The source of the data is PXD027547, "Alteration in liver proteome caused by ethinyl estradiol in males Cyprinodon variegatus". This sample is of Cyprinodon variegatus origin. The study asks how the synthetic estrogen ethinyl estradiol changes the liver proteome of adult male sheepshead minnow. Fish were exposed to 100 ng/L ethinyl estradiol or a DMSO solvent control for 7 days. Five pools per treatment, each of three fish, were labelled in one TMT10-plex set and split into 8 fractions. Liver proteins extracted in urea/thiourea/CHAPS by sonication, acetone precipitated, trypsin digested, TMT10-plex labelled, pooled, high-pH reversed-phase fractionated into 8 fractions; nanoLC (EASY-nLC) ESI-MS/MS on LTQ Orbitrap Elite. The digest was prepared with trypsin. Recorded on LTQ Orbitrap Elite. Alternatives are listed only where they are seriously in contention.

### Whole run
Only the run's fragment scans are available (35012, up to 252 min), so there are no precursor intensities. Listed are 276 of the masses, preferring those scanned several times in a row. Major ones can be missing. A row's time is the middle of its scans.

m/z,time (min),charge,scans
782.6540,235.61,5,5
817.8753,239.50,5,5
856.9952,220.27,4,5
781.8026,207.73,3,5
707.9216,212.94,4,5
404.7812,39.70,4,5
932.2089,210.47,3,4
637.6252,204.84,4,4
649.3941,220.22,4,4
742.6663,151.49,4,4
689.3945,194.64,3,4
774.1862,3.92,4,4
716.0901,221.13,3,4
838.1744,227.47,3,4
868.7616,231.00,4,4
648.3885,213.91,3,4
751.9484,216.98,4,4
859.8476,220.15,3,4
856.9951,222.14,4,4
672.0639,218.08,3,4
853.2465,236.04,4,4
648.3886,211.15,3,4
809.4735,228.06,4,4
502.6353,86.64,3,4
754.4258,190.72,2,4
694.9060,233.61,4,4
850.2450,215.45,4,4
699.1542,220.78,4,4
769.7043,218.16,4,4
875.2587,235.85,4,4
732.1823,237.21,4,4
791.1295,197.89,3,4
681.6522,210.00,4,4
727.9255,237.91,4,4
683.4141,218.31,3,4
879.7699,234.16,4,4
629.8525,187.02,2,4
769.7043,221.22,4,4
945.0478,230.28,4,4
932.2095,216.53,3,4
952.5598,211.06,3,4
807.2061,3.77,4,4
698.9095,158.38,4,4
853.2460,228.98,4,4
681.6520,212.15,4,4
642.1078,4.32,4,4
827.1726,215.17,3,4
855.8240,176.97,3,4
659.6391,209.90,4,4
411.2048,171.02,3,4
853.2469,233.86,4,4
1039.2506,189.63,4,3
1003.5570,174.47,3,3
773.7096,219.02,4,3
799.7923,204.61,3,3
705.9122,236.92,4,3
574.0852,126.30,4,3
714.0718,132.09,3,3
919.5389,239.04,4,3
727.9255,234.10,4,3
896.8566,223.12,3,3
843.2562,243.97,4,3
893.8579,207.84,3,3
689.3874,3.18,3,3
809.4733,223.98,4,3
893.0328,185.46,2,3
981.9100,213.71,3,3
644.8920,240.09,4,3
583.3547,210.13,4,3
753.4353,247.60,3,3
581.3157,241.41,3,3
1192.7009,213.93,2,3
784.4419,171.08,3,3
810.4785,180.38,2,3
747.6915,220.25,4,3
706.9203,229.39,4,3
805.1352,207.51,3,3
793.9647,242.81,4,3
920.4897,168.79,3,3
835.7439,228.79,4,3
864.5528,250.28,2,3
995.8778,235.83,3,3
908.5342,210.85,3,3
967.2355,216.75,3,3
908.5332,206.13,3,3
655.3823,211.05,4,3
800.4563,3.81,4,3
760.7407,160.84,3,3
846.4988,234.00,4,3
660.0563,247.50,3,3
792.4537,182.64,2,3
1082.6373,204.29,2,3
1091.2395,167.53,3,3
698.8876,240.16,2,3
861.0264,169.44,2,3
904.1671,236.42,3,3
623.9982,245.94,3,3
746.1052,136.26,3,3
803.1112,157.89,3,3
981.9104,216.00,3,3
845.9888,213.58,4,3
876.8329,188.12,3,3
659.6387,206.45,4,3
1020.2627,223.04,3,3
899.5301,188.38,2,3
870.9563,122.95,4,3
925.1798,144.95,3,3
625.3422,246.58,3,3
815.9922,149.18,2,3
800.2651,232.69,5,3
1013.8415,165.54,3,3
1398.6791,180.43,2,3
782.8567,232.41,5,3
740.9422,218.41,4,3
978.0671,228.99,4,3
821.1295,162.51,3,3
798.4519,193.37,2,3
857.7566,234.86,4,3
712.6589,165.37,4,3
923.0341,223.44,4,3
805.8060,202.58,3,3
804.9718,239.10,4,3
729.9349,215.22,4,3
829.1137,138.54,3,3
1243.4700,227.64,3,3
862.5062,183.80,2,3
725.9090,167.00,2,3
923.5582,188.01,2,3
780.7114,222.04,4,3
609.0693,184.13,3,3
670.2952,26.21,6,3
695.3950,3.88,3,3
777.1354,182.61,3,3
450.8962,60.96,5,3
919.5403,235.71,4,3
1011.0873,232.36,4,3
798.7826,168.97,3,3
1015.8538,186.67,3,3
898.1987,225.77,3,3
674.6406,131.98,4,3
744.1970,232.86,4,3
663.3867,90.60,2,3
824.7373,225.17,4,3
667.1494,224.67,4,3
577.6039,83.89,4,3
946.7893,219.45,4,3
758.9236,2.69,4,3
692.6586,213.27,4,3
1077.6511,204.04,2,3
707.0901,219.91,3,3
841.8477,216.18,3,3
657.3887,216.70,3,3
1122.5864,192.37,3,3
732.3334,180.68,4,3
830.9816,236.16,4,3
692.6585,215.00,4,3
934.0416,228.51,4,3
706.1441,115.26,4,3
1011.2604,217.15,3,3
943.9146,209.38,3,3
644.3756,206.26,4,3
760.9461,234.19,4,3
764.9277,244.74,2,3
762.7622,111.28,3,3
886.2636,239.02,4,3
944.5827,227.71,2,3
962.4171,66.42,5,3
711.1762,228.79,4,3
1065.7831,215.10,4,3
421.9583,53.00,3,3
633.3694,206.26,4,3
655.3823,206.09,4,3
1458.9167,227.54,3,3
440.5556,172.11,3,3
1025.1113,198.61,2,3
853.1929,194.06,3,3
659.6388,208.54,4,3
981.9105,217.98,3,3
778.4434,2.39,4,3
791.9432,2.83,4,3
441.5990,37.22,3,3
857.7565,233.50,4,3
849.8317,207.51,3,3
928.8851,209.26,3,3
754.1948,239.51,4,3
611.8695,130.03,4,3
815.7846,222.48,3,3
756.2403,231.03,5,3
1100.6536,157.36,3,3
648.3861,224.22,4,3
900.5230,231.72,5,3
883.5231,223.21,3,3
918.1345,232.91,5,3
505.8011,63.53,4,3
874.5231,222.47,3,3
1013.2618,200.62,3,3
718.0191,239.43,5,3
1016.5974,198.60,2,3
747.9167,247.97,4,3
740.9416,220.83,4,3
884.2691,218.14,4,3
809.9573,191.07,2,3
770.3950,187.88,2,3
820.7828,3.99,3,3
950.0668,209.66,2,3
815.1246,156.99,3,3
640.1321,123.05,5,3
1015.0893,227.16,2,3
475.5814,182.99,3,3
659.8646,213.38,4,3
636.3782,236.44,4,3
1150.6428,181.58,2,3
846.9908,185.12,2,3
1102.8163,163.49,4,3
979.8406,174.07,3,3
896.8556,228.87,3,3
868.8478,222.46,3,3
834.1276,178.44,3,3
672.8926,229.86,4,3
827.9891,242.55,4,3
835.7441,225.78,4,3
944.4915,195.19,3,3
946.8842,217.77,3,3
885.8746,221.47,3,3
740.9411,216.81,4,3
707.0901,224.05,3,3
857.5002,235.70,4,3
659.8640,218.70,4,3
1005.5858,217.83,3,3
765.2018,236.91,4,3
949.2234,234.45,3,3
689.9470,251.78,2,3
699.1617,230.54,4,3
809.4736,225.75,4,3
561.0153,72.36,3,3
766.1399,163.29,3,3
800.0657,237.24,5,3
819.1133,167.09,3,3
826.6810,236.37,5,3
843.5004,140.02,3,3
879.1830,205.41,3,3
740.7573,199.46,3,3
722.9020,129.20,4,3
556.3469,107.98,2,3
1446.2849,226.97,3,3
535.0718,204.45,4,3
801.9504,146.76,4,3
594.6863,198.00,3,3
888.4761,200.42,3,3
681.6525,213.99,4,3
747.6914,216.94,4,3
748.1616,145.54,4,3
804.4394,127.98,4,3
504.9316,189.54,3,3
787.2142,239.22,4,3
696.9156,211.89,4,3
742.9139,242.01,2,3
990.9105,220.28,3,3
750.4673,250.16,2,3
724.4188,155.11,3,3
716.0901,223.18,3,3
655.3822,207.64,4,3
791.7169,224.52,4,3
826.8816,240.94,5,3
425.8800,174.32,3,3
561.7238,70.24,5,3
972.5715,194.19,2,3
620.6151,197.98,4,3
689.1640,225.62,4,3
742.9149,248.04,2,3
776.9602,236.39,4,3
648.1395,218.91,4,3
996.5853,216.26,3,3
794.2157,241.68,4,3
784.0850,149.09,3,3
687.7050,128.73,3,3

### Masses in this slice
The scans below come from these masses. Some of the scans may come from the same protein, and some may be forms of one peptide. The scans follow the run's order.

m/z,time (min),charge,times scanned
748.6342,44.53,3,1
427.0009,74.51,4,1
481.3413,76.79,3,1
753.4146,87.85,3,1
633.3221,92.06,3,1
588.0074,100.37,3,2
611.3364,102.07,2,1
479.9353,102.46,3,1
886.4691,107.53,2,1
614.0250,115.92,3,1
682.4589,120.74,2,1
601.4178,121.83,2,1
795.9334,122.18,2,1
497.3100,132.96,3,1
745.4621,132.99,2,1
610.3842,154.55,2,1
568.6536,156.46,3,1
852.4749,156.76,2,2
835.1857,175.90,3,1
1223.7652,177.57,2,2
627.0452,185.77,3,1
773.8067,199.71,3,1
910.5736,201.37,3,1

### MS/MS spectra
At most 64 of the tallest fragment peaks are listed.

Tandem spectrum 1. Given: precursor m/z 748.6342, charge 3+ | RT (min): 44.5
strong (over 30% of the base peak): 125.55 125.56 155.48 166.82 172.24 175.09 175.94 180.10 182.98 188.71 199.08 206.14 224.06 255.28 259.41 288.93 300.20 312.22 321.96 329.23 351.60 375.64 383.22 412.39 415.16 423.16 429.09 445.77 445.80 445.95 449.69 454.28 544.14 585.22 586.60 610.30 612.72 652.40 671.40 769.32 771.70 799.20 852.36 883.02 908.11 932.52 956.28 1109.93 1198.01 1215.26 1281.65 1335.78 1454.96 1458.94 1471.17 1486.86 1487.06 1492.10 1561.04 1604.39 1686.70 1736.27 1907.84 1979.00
Peptide call: unassigned

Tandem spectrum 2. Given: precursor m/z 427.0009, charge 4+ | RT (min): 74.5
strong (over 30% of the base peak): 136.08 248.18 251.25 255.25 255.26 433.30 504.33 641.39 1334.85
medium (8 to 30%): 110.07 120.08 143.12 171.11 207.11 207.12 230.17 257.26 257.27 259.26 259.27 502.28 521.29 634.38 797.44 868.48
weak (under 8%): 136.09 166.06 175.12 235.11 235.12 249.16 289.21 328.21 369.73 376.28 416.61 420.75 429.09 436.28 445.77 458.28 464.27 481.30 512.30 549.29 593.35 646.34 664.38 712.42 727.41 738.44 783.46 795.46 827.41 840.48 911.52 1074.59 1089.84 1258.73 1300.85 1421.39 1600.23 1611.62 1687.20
Peptide call: (+229.16)-VAYISFGPHAGK(+229.16) (prob. 99%)
Peaks accounted for:
mz,ion
110.07,H immonium
120.08,F immonium
136.08,Y immonium
230.17,whole tag
369.73,y5++
376.28,y1
433.30,y2
504.33,y3
641.39,y4
738.44,y5
795.46,y6

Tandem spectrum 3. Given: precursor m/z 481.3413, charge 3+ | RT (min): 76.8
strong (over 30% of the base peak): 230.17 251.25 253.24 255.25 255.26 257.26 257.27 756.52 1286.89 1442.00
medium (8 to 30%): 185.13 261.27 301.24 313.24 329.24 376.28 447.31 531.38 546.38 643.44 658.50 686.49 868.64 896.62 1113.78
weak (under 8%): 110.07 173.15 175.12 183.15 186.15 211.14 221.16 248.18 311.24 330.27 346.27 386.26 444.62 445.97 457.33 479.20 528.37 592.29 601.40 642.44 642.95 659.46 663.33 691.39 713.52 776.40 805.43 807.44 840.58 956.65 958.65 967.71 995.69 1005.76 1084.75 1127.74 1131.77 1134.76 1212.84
Peptide call: (+229.16)-VPK(+229.16)LVAK(+229.16) (prob. 45%); or (+229.16)-VPK(+229.16)VLAK(+229.16) (prob. 25%)
Peaks accounted for (top candidate):
mz,ion
230.17,whole tag
301.24,a1
329.24,b1
376.28,y1
447.31,y2
528.37,y3-H2O
546.38,y3
642.44,y4-NH3
659.46,y4
868.64,a4
896.62,b4
1113.78,y6
1442.00,prec

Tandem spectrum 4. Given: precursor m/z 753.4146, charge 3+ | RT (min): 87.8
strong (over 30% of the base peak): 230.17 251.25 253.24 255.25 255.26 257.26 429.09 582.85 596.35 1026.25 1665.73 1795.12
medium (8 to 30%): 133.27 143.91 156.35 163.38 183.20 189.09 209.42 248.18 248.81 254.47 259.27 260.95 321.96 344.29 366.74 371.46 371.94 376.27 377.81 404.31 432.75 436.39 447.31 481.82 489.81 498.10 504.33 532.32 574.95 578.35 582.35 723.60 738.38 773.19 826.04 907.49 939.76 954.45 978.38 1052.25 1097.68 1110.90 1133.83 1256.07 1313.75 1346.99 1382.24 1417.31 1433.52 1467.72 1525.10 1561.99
Peptide call: (+229.16)-K(+229.16)FAGGSGQISEC(+57.02)MAK(+229.16) (prob. 90%)
Peaks accounted for:
mz,ion
230.17,whole tag
376.27,y1
447.31,y2
532.32,b7++
578.35,y3
596.35,b8++
738.38,y4
954.45,y6

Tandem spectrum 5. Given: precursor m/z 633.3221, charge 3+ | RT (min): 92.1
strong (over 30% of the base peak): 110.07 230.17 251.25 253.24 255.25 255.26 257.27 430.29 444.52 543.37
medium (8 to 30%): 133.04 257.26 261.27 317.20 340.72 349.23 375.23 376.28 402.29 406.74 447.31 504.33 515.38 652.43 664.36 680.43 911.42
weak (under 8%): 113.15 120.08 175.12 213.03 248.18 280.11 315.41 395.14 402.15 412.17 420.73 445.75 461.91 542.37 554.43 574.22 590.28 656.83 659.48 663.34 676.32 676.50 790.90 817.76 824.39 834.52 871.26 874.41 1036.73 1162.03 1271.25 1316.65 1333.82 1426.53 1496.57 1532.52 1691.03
Peptide call: (+229.16)-SLLHC(+57.02)FSC(+57.02)C(+57.02)GAK(+229.16) (prob. 99%)
Peaks accounted for:
mz,ion
110.07,H immonium
120.08,F immonium
133.04,C(cam) immonium
230.17,whole tag
317.20,b1
340.72,b4++
376.28,y1
395.14,internal C(+57.02)FS
402.29,a2
420.73,b5++
430.29,b2
447.31,y2
504.33,y3
515.38,a3
543.37,b3
652.43,a4
664.36,y4
680.43,b4
824.39,y5
911.42,y6

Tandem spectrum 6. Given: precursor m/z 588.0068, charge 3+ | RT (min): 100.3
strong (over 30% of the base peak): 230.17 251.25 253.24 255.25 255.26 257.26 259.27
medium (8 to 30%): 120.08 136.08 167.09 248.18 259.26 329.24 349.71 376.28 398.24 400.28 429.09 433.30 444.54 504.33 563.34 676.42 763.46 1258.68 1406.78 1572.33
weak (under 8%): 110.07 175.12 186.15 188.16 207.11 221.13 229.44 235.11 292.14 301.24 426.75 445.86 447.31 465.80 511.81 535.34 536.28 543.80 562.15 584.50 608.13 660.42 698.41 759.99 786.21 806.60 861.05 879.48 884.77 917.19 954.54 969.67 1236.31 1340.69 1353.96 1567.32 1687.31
Compared with scan 2, the neutral mass is about 57.02 Da heavier. Shared peaks include scan 2's y1, y2 and y3. Shifted by that mass, divided by the ion's charge: that scan's y4 to 698.41, y5++ to 398.24.
Peptide call: (+229.16)-VAYISFGPH(+57.02)AGK(+229.16) (prob. 90%)
Peaks accounted for:
mz,ion
110.07,H immonium
120.08,F immonium
136.08,Y immonium
230.17,whole tag
301.24,a1
329.24,b1
349.71,y4++
376.28,y1
398.24,y5++
400.28,b2
426.75,y6++
433.30,y2
504.33,y3
535.34,a3
543.80,y8++
563.34,b3
676.42,b4
698.41,y4
763.46,b5
1258.68,b9

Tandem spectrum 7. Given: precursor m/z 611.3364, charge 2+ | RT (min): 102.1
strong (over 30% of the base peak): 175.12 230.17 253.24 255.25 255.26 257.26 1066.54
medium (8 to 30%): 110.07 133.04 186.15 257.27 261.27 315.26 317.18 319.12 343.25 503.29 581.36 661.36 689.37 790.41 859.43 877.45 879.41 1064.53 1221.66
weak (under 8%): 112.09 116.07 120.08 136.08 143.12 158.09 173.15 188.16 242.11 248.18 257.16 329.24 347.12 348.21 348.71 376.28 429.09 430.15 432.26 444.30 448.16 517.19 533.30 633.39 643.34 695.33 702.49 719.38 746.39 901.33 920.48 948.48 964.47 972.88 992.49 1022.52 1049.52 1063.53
Peptide call: (+229.16)-IC(+57.02)WTSAVR (prob. 99%)
Peaks accounted for:
mz,ion
112.09,R-NH3 immonium
133.04,C(cam) immonium
158.09,y1-NH3
175.12,y1
230.17,whole tag
257.16,y2-NH3
315.26,a1
343.25,b1
430.15,internal C(+57.02)WT-H2O
432.26,y4
448.16,internal C(+57.02)WT
503.29,b2
533.30,y5
689.37,b3
719.38,y6
790.41,b4
859.43,b5-H2O
877.45,b5
879.41,y7
920.48,a6
948.48,b6
1221.66,prec

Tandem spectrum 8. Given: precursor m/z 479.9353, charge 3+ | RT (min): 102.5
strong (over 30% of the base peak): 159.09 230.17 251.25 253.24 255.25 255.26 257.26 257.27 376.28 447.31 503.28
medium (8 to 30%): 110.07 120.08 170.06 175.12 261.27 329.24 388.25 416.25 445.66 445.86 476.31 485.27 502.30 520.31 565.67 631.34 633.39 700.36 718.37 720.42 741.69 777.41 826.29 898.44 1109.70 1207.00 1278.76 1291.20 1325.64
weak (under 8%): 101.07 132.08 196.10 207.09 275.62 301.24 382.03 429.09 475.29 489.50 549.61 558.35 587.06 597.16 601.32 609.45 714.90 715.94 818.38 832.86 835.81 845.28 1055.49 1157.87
Peptide call: (+229.16)-WSQSSWAK(+229.16) (prob. 99%)
Peaks accounted for:
mz,ion
101.07,Q immonium
159.09,W immonium
230.17,whole tag
376.28,y1
388.25,a1
416.25,b1
447.31,y2
475.29,a2
485.27,b2-H2O
503.28,b2
631.34,b3
633.39,y3
700.36,b4-H2O
718.37,b4
720.42,y4

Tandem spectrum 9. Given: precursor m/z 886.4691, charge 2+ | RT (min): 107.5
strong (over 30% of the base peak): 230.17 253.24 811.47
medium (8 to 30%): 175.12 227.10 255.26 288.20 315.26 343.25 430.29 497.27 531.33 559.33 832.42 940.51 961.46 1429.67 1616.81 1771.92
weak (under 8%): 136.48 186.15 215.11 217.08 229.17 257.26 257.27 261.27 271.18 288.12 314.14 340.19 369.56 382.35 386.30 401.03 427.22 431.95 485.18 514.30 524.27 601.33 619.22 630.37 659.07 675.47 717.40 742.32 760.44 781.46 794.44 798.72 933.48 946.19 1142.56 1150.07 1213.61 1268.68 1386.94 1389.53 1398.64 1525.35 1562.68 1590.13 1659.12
Peptide call: (+229.16)-ISEASDEPLSPELR (prob. 99%)
Peaks accounted for:
mz,ion
175.12,y1
217.08,internal SE
227.10,internal EP
230.17,whole tag
271.18,y2-NH3
288.12,internal SEA
288.20,y2
314.14,internal SPE
315.26,a1
340.19,internal EPL
343.25,b1
427.22,internal EPLS
430.29,b2
497.27,y4-NH3
514.30,y4
524.27,internal PLSPE
531.33,a3
559.33,b3
601.33,y5
630.37,b4
717.40,b5
794.44,y7-NH3
811.47,y7
832.42,b6
933.48,a7
940.51,y8
961.46,b7
1142.56,y10
1213.61,y11
1429.67,y13
1771.92,prec

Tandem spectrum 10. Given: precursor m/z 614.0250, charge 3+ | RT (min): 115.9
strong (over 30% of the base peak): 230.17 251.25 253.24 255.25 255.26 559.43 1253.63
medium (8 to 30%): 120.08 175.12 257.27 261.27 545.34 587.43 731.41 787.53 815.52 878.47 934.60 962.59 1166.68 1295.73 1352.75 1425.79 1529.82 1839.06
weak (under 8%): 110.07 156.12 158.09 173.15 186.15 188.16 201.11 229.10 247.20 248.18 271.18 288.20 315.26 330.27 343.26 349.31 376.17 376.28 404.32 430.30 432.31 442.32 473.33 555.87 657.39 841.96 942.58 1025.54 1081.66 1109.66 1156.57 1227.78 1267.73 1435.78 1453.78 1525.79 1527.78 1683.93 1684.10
Peptide call: (+229.16)-K(+229.16)PMFFGEGTVLR (prob. 99%)
Peaks accounted for:
mz,ion
120.08,F immonium
158.09,y1-NH3
175.12,y1
230.17,whole tag
271.18,y2-NH3
288.20,y2
376.17,internal PMF
545.34,y5
559.43,a1
587.43,b1
731.41,y7
787.53,a3
815.52,b3
878.47,y8
934.60,a4
962.59,b4
1025.54,y9
1081.66,a5
1109.66,b5
1166.68,b6
1253.63,y11
1267.73,a7
1295.73,b7
1352.75,b8
1425.79,a9
1435.78,b9-H2O
1453.78,b9

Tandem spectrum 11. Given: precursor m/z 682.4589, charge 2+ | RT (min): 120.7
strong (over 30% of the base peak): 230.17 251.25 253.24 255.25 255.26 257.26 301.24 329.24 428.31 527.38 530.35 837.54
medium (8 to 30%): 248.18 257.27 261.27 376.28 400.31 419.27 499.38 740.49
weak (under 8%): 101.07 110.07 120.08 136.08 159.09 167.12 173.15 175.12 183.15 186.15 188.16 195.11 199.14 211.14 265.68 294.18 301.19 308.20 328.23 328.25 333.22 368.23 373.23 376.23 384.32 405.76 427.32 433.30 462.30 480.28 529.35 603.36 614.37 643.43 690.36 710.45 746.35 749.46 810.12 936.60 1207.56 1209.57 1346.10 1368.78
Peptide call: (+229.16)-VVVPPLPGK(+229.16) (prob. 99%)
Peaks accounted for:
mz,ion
167.12,internal PP-CO
183.15,internal PL-CO
195.11,internal PP
199.14,internal VV
211.14,internal PL
230.17,whole tag
294.18,internal VPP
301.24,a1
308.20,internal PPL
329.24,b1
376.28,y1
400.31,a2
419.27,y6++
428.31,b2
433.30,y2
499.38,a3
527.38,b3
530.35,y3
643.43,y4
740.49,y5
837.54,y6
936.60,y7

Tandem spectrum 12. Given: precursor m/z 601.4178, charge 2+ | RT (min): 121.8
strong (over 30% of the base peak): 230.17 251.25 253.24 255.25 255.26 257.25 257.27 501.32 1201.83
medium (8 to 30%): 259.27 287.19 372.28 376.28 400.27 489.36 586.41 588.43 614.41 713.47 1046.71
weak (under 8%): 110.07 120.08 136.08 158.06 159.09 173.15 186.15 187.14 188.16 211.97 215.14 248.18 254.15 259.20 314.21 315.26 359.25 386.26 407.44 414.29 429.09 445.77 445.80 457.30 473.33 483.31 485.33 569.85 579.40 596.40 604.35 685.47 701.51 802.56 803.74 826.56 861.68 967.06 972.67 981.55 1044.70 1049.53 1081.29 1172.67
Peptide call: (+229.16)-GLTIVLK(+229.16) (prob. 99%)
Peaks accounted for:
mz,ion
230.17,whole tag
259.20,a1
287.19,b1
314.21,internal TIV
359.25,y1-NH3
372.28,a2
376.28,y1
400.27,b2
473.33,a3
483.31,b3-H2O
489.36,y2
501.32,b3
586.41,a4
588.43,y3
596.40,b4-H2O
614.41,b4
701.51,y4
713.47,b5
802.56,y5
826.56,b6
1201.83,prec

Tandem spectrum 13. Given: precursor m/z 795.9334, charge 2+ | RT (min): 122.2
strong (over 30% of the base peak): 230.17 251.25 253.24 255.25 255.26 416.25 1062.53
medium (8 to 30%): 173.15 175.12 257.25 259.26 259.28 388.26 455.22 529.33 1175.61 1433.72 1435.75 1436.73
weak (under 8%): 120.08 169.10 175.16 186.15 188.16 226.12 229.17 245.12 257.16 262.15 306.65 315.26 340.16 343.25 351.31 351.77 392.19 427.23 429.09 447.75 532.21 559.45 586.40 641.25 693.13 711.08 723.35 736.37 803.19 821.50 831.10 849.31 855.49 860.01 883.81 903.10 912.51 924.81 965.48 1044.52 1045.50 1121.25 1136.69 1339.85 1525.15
Peptide call: (+229.16)-WLPAGTGAQAFSR (prob. 99%)
Peaks accounted for:
mz,ion
120.08,F immonium
175.12,y1
226.12,internal PAG
230.17,whole tag
245.12,y2-NH3
262.15,y2
388.26,a1
392.19,y3-NH3
416.25,b1
455.22,internal PAGTGA
529.33,b2
736.37,y7
855.49,b6
912.51,b7
965.48,y10
1044.52,y11-H2O
1045.50,y11-NH3
1062.53,y11
1175.61,y12

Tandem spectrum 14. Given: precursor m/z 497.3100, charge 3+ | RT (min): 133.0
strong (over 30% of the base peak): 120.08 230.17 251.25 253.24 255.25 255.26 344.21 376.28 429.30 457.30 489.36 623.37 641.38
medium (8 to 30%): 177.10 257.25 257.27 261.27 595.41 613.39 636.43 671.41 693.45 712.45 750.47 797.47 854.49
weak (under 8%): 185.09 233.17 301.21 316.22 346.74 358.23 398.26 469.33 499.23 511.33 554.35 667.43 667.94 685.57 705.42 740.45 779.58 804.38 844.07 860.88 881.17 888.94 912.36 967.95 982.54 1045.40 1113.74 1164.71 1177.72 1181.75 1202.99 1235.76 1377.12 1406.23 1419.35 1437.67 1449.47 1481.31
Peptide call: (+229.16)-NLPSVGGFLK(+229.16) (prob. 99%)
Peaks accounted for:
mz,ion
120.08,F immonium
185.09,internal PS
230.17,whole tag
316.22,a1
344.21,b1
376.28,y1
429.30,a2
457.30,b2
489.36,y2
554.35,b3
613.39,a4
623.37,b4-H2O
636.43,y3
641.38,b4
693.45,y4
712.45,a5
740.45,b5
750.47,y5
797.47,b6
854.49,b7

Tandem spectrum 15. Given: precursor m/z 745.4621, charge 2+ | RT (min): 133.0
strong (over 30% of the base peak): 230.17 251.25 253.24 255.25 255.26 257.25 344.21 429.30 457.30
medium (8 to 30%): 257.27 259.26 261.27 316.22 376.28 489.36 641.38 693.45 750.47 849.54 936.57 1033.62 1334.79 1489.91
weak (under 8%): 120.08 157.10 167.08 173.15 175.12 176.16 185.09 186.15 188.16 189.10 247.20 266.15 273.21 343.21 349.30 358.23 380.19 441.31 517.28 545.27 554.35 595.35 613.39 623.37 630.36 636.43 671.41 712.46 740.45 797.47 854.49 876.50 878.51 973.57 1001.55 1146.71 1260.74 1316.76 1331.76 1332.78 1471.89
Same neutral mass as scan 14, in a different charge state and at about the same time. Recurring here: scan 14's b5, b6, b7, y1, y2, y3, y4 and y5.
Peptide call: (+229.16)-NLPSVGGFLK(+229.16) (prob. 99%)
Peaks accounted for:
mz,ion
120.08,F immonium
230.17,whole tag
316.22,a1
344.21,b1
376.28,y1
429.30,a2
457.30,b2
489.36,y2
545.27,internal PSVGGF
554.35,b3
613.39,a4
623.37,b4-H2O
636.43,y3
641.38,b4
693.45,y4
712.46,a5
740.45,b5
750.47,y5
797.47,b6
849.54,y6
854.49,b7
936.57,y7
973.57,a8
1001.55,b8
1033.62,y8
1146.71,y9
1489.91,prec

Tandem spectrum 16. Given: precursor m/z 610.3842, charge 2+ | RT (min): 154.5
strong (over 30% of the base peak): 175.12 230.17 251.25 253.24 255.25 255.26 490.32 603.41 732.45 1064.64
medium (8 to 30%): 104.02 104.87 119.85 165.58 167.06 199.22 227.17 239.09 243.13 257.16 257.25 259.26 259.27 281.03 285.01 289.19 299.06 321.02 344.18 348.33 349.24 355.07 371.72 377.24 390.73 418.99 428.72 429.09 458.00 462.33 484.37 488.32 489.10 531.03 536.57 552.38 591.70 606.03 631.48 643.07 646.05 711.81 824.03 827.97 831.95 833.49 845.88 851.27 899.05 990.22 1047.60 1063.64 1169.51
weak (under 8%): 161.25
Peptide call: (+229.16)-FLLETLVR (prob. 98%)
Peaks accounted for:
mz,ion
175.12,y1
230.17,whole tag
257.16,y2-NH3
344.18,internal LET
349.24,a1
377.24,b1
462.33,a2
488.32,y4
490.32,b2
603.41,b3
732.45,b4
833.49,b5

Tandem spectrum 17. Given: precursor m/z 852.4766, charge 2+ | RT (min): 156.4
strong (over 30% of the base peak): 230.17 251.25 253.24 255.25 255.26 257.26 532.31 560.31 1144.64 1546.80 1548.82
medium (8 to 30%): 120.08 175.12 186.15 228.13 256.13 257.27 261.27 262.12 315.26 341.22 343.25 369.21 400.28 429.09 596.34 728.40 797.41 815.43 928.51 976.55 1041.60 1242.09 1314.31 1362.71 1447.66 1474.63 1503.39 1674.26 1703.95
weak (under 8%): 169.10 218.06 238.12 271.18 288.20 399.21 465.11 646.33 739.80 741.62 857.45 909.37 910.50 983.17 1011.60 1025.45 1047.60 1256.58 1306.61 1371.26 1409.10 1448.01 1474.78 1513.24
Peptide call: (+229.16)-LGC(+57.02)PASLLNFNIR (prob. 99%)
Peaks accounted for:
mz,ion
120.08,F immonium
175.12,y1
230.17,whole tag
238.12,internal PAS-H2O
256.13,internal PAS
271.18,y2-NH3
288.20,y2
315.26,a1
341.22,internal LLN
343.25,b1
369.21,internal PASL
400.28,b2
532.31,a3
560.31,b3
596.34,internal PASLLN
646.33,y5-NH3
728.40,b5
797.41,b6-H2O
815.43,b6
910.50,b7-H2O
928.51,b7
976.55,y8
1041.60,b8
1047.60,y9
1144.64,y10
1703.95,prec

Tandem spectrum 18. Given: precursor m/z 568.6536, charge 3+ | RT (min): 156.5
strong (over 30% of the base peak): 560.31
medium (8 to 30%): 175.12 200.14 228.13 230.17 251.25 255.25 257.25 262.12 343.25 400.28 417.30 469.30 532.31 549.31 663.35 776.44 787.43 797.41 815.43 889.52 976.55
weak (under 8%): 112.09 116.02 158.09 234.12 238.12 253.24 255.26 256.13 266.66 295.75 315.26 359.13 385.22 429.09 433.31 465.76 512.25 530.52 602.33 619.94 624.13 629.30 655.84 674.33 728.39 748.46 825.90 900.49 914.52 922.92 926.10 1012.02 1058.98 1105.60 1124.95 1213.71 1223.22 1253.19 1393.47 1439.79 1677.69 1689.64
Same neutral mass as scan 17, in a different charge state and at about the same time. Recurring here: scan 17's b1, b2, b3, b5, b6, y1 and y8.
Peptide call: (+229.16)-LGC(+57.02)PASLLNFNIR (prob. 99%)
Peaks accounted for:
mz,ion
112.09,R-NH3 immonium
158.09,y1-NH3
175.12,y1
200.14,internal LN-CO
228.13,internal LN
230.17,whole tag
234.12,internal NF-CO
238.12,internal PAS-H2O
256.13,internal PAS
262.12,internal NF
315.26,a1
343.25,b1
385.22,y3-NH3
400.28,b2
532.31,a3
549.31,y4
560.31,b3
663.35,y5
728.39,b5
776.44,y6
787.43,a6
797.41,b6-H2O
815.43,b6
889.52,y7
976.55,y8

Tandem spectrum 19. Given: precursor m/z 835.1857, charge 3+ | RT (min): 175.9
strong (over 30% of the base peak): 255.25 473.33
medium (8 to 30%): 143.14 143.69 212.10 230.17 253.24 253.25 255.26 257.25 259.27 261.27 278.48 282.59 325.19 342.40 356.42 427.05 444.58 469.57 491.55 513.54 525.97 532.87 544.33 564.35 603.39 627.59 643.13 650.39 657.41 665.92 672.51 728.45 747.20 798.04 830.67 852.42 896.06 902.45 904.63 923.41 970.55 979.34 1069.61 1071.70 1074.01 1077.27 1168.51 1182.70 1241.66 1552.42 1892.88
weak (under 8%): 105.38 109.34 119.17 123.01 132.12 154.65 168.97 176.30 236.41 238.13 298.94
Peptide call: (+229.16)-GGVTIAQGGVLPNIQAVLLPK(+229.16) (prob. 90%)
Peaks accounted for:
mz,ion
230.17,whole tag
325.19,internal LPN
473.33,y2
544.33,b4
657.41,b5
728.45,b6
970.55,b9
1069.61,b10
1182.70,b11

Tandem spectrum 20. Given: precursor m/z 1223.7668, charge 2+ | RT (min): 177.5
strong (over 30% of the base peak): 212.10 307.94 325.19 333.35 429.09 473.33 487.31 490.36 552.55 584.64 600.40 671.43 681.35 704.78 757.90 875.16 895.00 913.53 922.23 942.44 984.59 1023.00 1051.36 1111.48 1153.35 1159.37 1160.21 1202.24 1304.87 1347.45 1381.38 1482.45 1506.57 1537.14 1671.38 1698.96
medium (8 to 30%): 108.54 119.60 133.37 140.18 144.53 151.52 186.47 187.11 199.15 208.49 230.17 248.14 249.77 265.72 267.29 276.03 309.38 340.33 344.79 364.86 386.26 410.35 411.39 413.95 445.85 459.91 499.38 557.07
Peptide call: (+229.16)-GVTIAQGGVLPNIQAVLLPK(+229.16) (prob. 50%)
Peaks accounted for:
mz,ion
230.17,whole tag
386.26,b2
473.33,y2
487.31,b3
600.40,b4
671.43,b5
913.53,b8

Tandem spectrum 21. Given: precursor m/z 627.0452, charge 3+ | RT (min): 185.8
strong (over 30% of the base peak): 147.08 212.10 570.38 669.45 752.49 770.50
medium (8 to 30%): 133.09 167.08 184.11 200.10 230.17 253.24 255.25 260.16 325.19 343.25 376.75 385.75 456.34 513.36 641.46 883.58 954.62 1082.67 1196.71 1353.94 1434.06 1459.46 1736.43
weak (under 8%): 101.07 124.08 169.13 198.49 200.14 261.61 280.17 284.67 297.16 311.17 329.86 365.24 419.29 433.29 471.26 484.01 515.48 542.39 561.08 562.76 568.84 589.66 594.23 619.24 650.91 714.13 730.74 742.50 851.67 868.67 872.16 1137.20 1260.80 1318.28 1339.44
Peptide call: (+229.16)-LLGGVTIAQGGVLPNIQ (prob. 99%)
Peaks accounted for:
mz,ion
101.07,Q immonium
147.08,y1
184.11,internal PN-CO
200.10,internal AQ
212.10,internal PN
230.17,whole tag
260.16,y2
325.19,internal LPN
343.25,b1
456.34,b2
471.26,y4
513.36,b3
542.39,a4
570.38,b4
641.46,a5
669.45,b5
742.50,a6
752.49,b6-H2O
770.50,b6
883.58,b7
954.62,b8
1196.71,b11

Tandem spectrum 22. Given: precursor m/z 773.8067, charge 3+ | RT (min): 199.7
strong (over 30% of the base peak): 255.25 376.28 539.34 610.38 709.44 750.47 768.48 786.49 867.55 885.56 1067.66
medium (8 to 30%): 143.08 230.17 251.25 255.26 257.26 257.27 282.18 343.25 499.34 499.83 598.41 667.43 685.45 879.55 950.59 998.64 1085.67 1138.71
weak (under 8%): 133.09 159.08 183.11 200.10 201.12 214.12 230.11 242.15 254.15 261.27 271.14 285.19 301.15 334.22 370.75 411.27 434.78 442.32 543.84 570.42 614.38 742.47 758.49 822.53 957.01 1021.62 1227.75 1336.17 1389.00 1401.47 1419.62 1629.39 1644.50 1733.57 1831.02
Peptide call: (+229.16)-LVGVSTVLSAAAAAGLVAYK(+229.16) (prob. 99%)
Peaks accounted for:
mz,ion
143.08,internal AA
159.08,internal SA
183.11,internal TV-H2O
200.10,internal AAG
201.12,internal TV
214.12,internal AAA
230.11,internal SAA
230.17,whole tag
242.15,internal AGL
271.14,internal AAAG
301.15,internal SAAA
343.25,b1
376.28,y1
442.32,b2
499.34,b3
539.34,y2
570.42,a4
598.41,b4
610.38,y3
667.43,b5-H2O
685.45,b5
709.44,y4
758.49,a6
768.48,b6-H2O
786.49,b6
822.53,y5
867.55,b7-H2O
879.55,y6
885.56,b7
950.59,y7
998.64,b8
1021.62,y8
1067.66,b9-H2O
1085.67,b9
1138.71,b10-H2O
1227.75,b11

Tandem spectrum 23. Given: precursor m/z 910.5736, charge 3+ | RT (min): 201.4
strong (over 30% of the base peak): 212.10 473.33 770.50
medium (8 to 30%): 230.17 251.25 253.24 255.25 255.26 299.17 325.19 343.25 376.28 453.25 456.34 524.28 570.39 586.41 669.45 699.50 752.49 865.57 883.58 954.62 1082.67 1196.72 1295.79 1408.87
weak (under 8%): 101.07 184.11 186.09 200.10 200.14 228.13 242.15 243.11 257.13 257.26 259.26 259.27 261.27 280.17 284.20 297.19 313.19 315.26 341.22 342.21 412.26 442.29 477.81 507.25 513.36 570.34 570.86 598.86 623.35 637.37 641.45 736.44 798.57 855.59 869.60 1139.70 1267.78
Against scan 19, the neutral mass is about 226.16 Da heavier. Recurring here: that scan's y2. Moved by the same mass: scan 19's b4 to 770.50 (b6 here), b5 to 883.58 (b7 here), b6 to 954.62 (b8 here), b9 to 1196.72 (b11 here), b10 to 1295.79 (b12 here).
Peptide call: (+229.16)-LLGGVTIAQGGVLPNIQAVLLPK(+229.16) (prob. 99%)
Peaks accounted for:
mz,ion
101.07,Q immonium
184.11,internal PN-CO
186.09,internal QG
200.10,internal AQ
200.14,internal NI-CO
212.10,internal PN
228.13,internal NI
230.17,whole tag
242.15,internal IQ
243.11,internal QGG
257.13,internal AQG
284.20,internal AVL
299.17,internal QAV
313.19,internal IAQ
315.26,a1
325.19,internal LPN
343.25,b1
376.28,y1
412.26,internal IQAV
453.25,internal PNIQ
456.34,b2
473.33,y2
513.36,b3
524.28,internal PNIQA
570.39,b4
586.41,y3
623.35,internal PNIQAV
641.45,a5
669.45,b5
699.50,y4
752.49,b6-H2O
770.50,b6
798.57,y5
855.59,a7
865.57,b7-H2O
869.60,y6
883.58,b7
954.62,b8
1082.67,b9
1139.70,b10
1196.72,b11
1295.79,b12
1408.87,b13

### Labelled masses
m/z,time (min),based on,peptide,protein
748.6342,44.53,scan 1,unknown,-
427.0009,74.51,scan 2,(+229.16)-VAYISFGPHAGK(+229.16),Large ribosomal subunit protein eL14 (A0A3Q2DLH5)
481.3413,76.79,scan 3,(+229.16)-VPK(+229.16)LVAK(+229.16) (only a guess),-
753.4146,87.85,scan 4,(+229.16)-K(+229.16)FAGGSGQISEC(+57.02)MAK(+229.16),Amine oxidase (A0A3Q2DHG4)
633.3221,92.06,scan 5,(+229.16)-SLLHC(+57.02)FSC(+57.02)C(+57.02)GAK(+229.16),Long-chain-fatty-acid--CoA ligase (A0A3Q2E8G2)
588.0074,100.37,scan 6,(+229.16)-VAYISFGPH(+57.02)AGK(+229.16),Large ribosomal subunit protein eL14 (A0A3Q2DLH5)
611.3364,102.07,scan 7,(+229.16)-IC(+57.02)WTSAVR,Amine oxidase (A0A3Q2DHG4)
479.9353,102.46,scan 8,(+229.16)-WSQSSWAK(+229.16),Large ribosomal subunit protein eL14 (A0A3Q2DLH5)
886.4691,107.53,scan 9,(+229.16)-ISEASDEPLSPELR,Long-chain-fatty-acid--CoA ligase (A0A3Q2E8G2)
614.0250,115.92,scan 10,(+229.16)-K(+229.16)PMFFGEGTVLR,"a variant or close relative of 5'-nucleotidase, cytosolic IIb (A0A3Q2DZV2)"
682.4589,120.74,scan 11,(+229.16)-VVVPPLPGK(+229.16),Sorting nexin-3 (A0A3Q2DL99)
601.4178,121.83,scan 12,(+229.16)-GLTIVLK(+229.16),Long-chain-fatty-acid--CoA ligase (A0A3Q2E8G2)
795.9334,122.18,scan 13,(+229.16)-WLPAGTGAQAFSR,Vasodilator-stimulated phosphoprotein (A0A3Q2DZZ7)
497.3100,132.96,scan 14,(+229.16)-NLPSVGGFLK(+229.16),Amine oxidase (A0A3Q2DHG4)
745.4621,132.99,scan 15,(+229.16)-NLPSVGGFLK(+229.16),Amine oxidase (A0A3Q2DHG4)
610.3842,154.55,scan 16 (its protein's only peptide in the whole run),(+229.16)-FLLETLVR,RABGAP1L (rests on one peptide)
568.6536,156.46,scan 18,(+229.16)-LGC(+57.02)PASLLNFNIR,Long-chain-fatty-acid--CoA ligase (A0A3Q2E8G2)
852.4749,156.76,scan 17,(+229.16)-LGC(+57.02)PASLLNFNIR,Long-chain-fatty-acid--CoA ligase (A0A3Q2E8G2)
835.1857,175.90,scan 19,(+229.16)-GGVTIAQGGVLPNIQAVLLPK(+229.16),Histone H2A (A0A3Q2CXV7)
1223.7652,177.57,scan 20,(+229.16)-GVTIAQGGVLPNIQAVLLPK(+229.16) (only a guess),"Histone H2A (A0A3Q2CXV7), if the peptide is right"
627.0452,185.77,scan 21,(+229.16)-LLGGVTIAQGGVLPNIQ,Histone H2A (A0A3Q2CXV7)
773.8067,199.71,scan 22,(+229.16)-LVGVSTVLSAAAAAGLVAYK(+229.16),Amine oxidase (A0A3Q2DHG4)
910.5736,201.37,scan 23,(+229.16)-LLGGVTIAQGGVLPNIQAVLLPK(+229.16),Histone H2A (A0A3Q2CXV7)

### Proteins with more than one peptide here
- Scans 2, 6 and 8: 2 peptides of Large ribosomal subunit protein eL14 (A0A3Q2DLH5). These scans cover residues 19-30 and 93-100 of its 144 residues.
- Scans 4, 7, 14, 15 and 22: 4 peptides of Amine oxidase (A0A3Q2DHG4). These scans cover residues 135-142, 189-203 and 428-457 of its 464 residues.
- Scans 5, 9, 12, 17 and 18: 4 peptides of Long-chain-fatty-acid--CoA ligase (A0A3Q2E8G2). These scans cover residues 150-162, 165-176, 221-234 and 306-312 of its 402 residues.
- Scans 19, 21 and 23: 3 peptides of Histone H2A (A0A3Q2CXV7). These scans cover residues 97-119 of its 141 residues. Scan 20 may belong here too.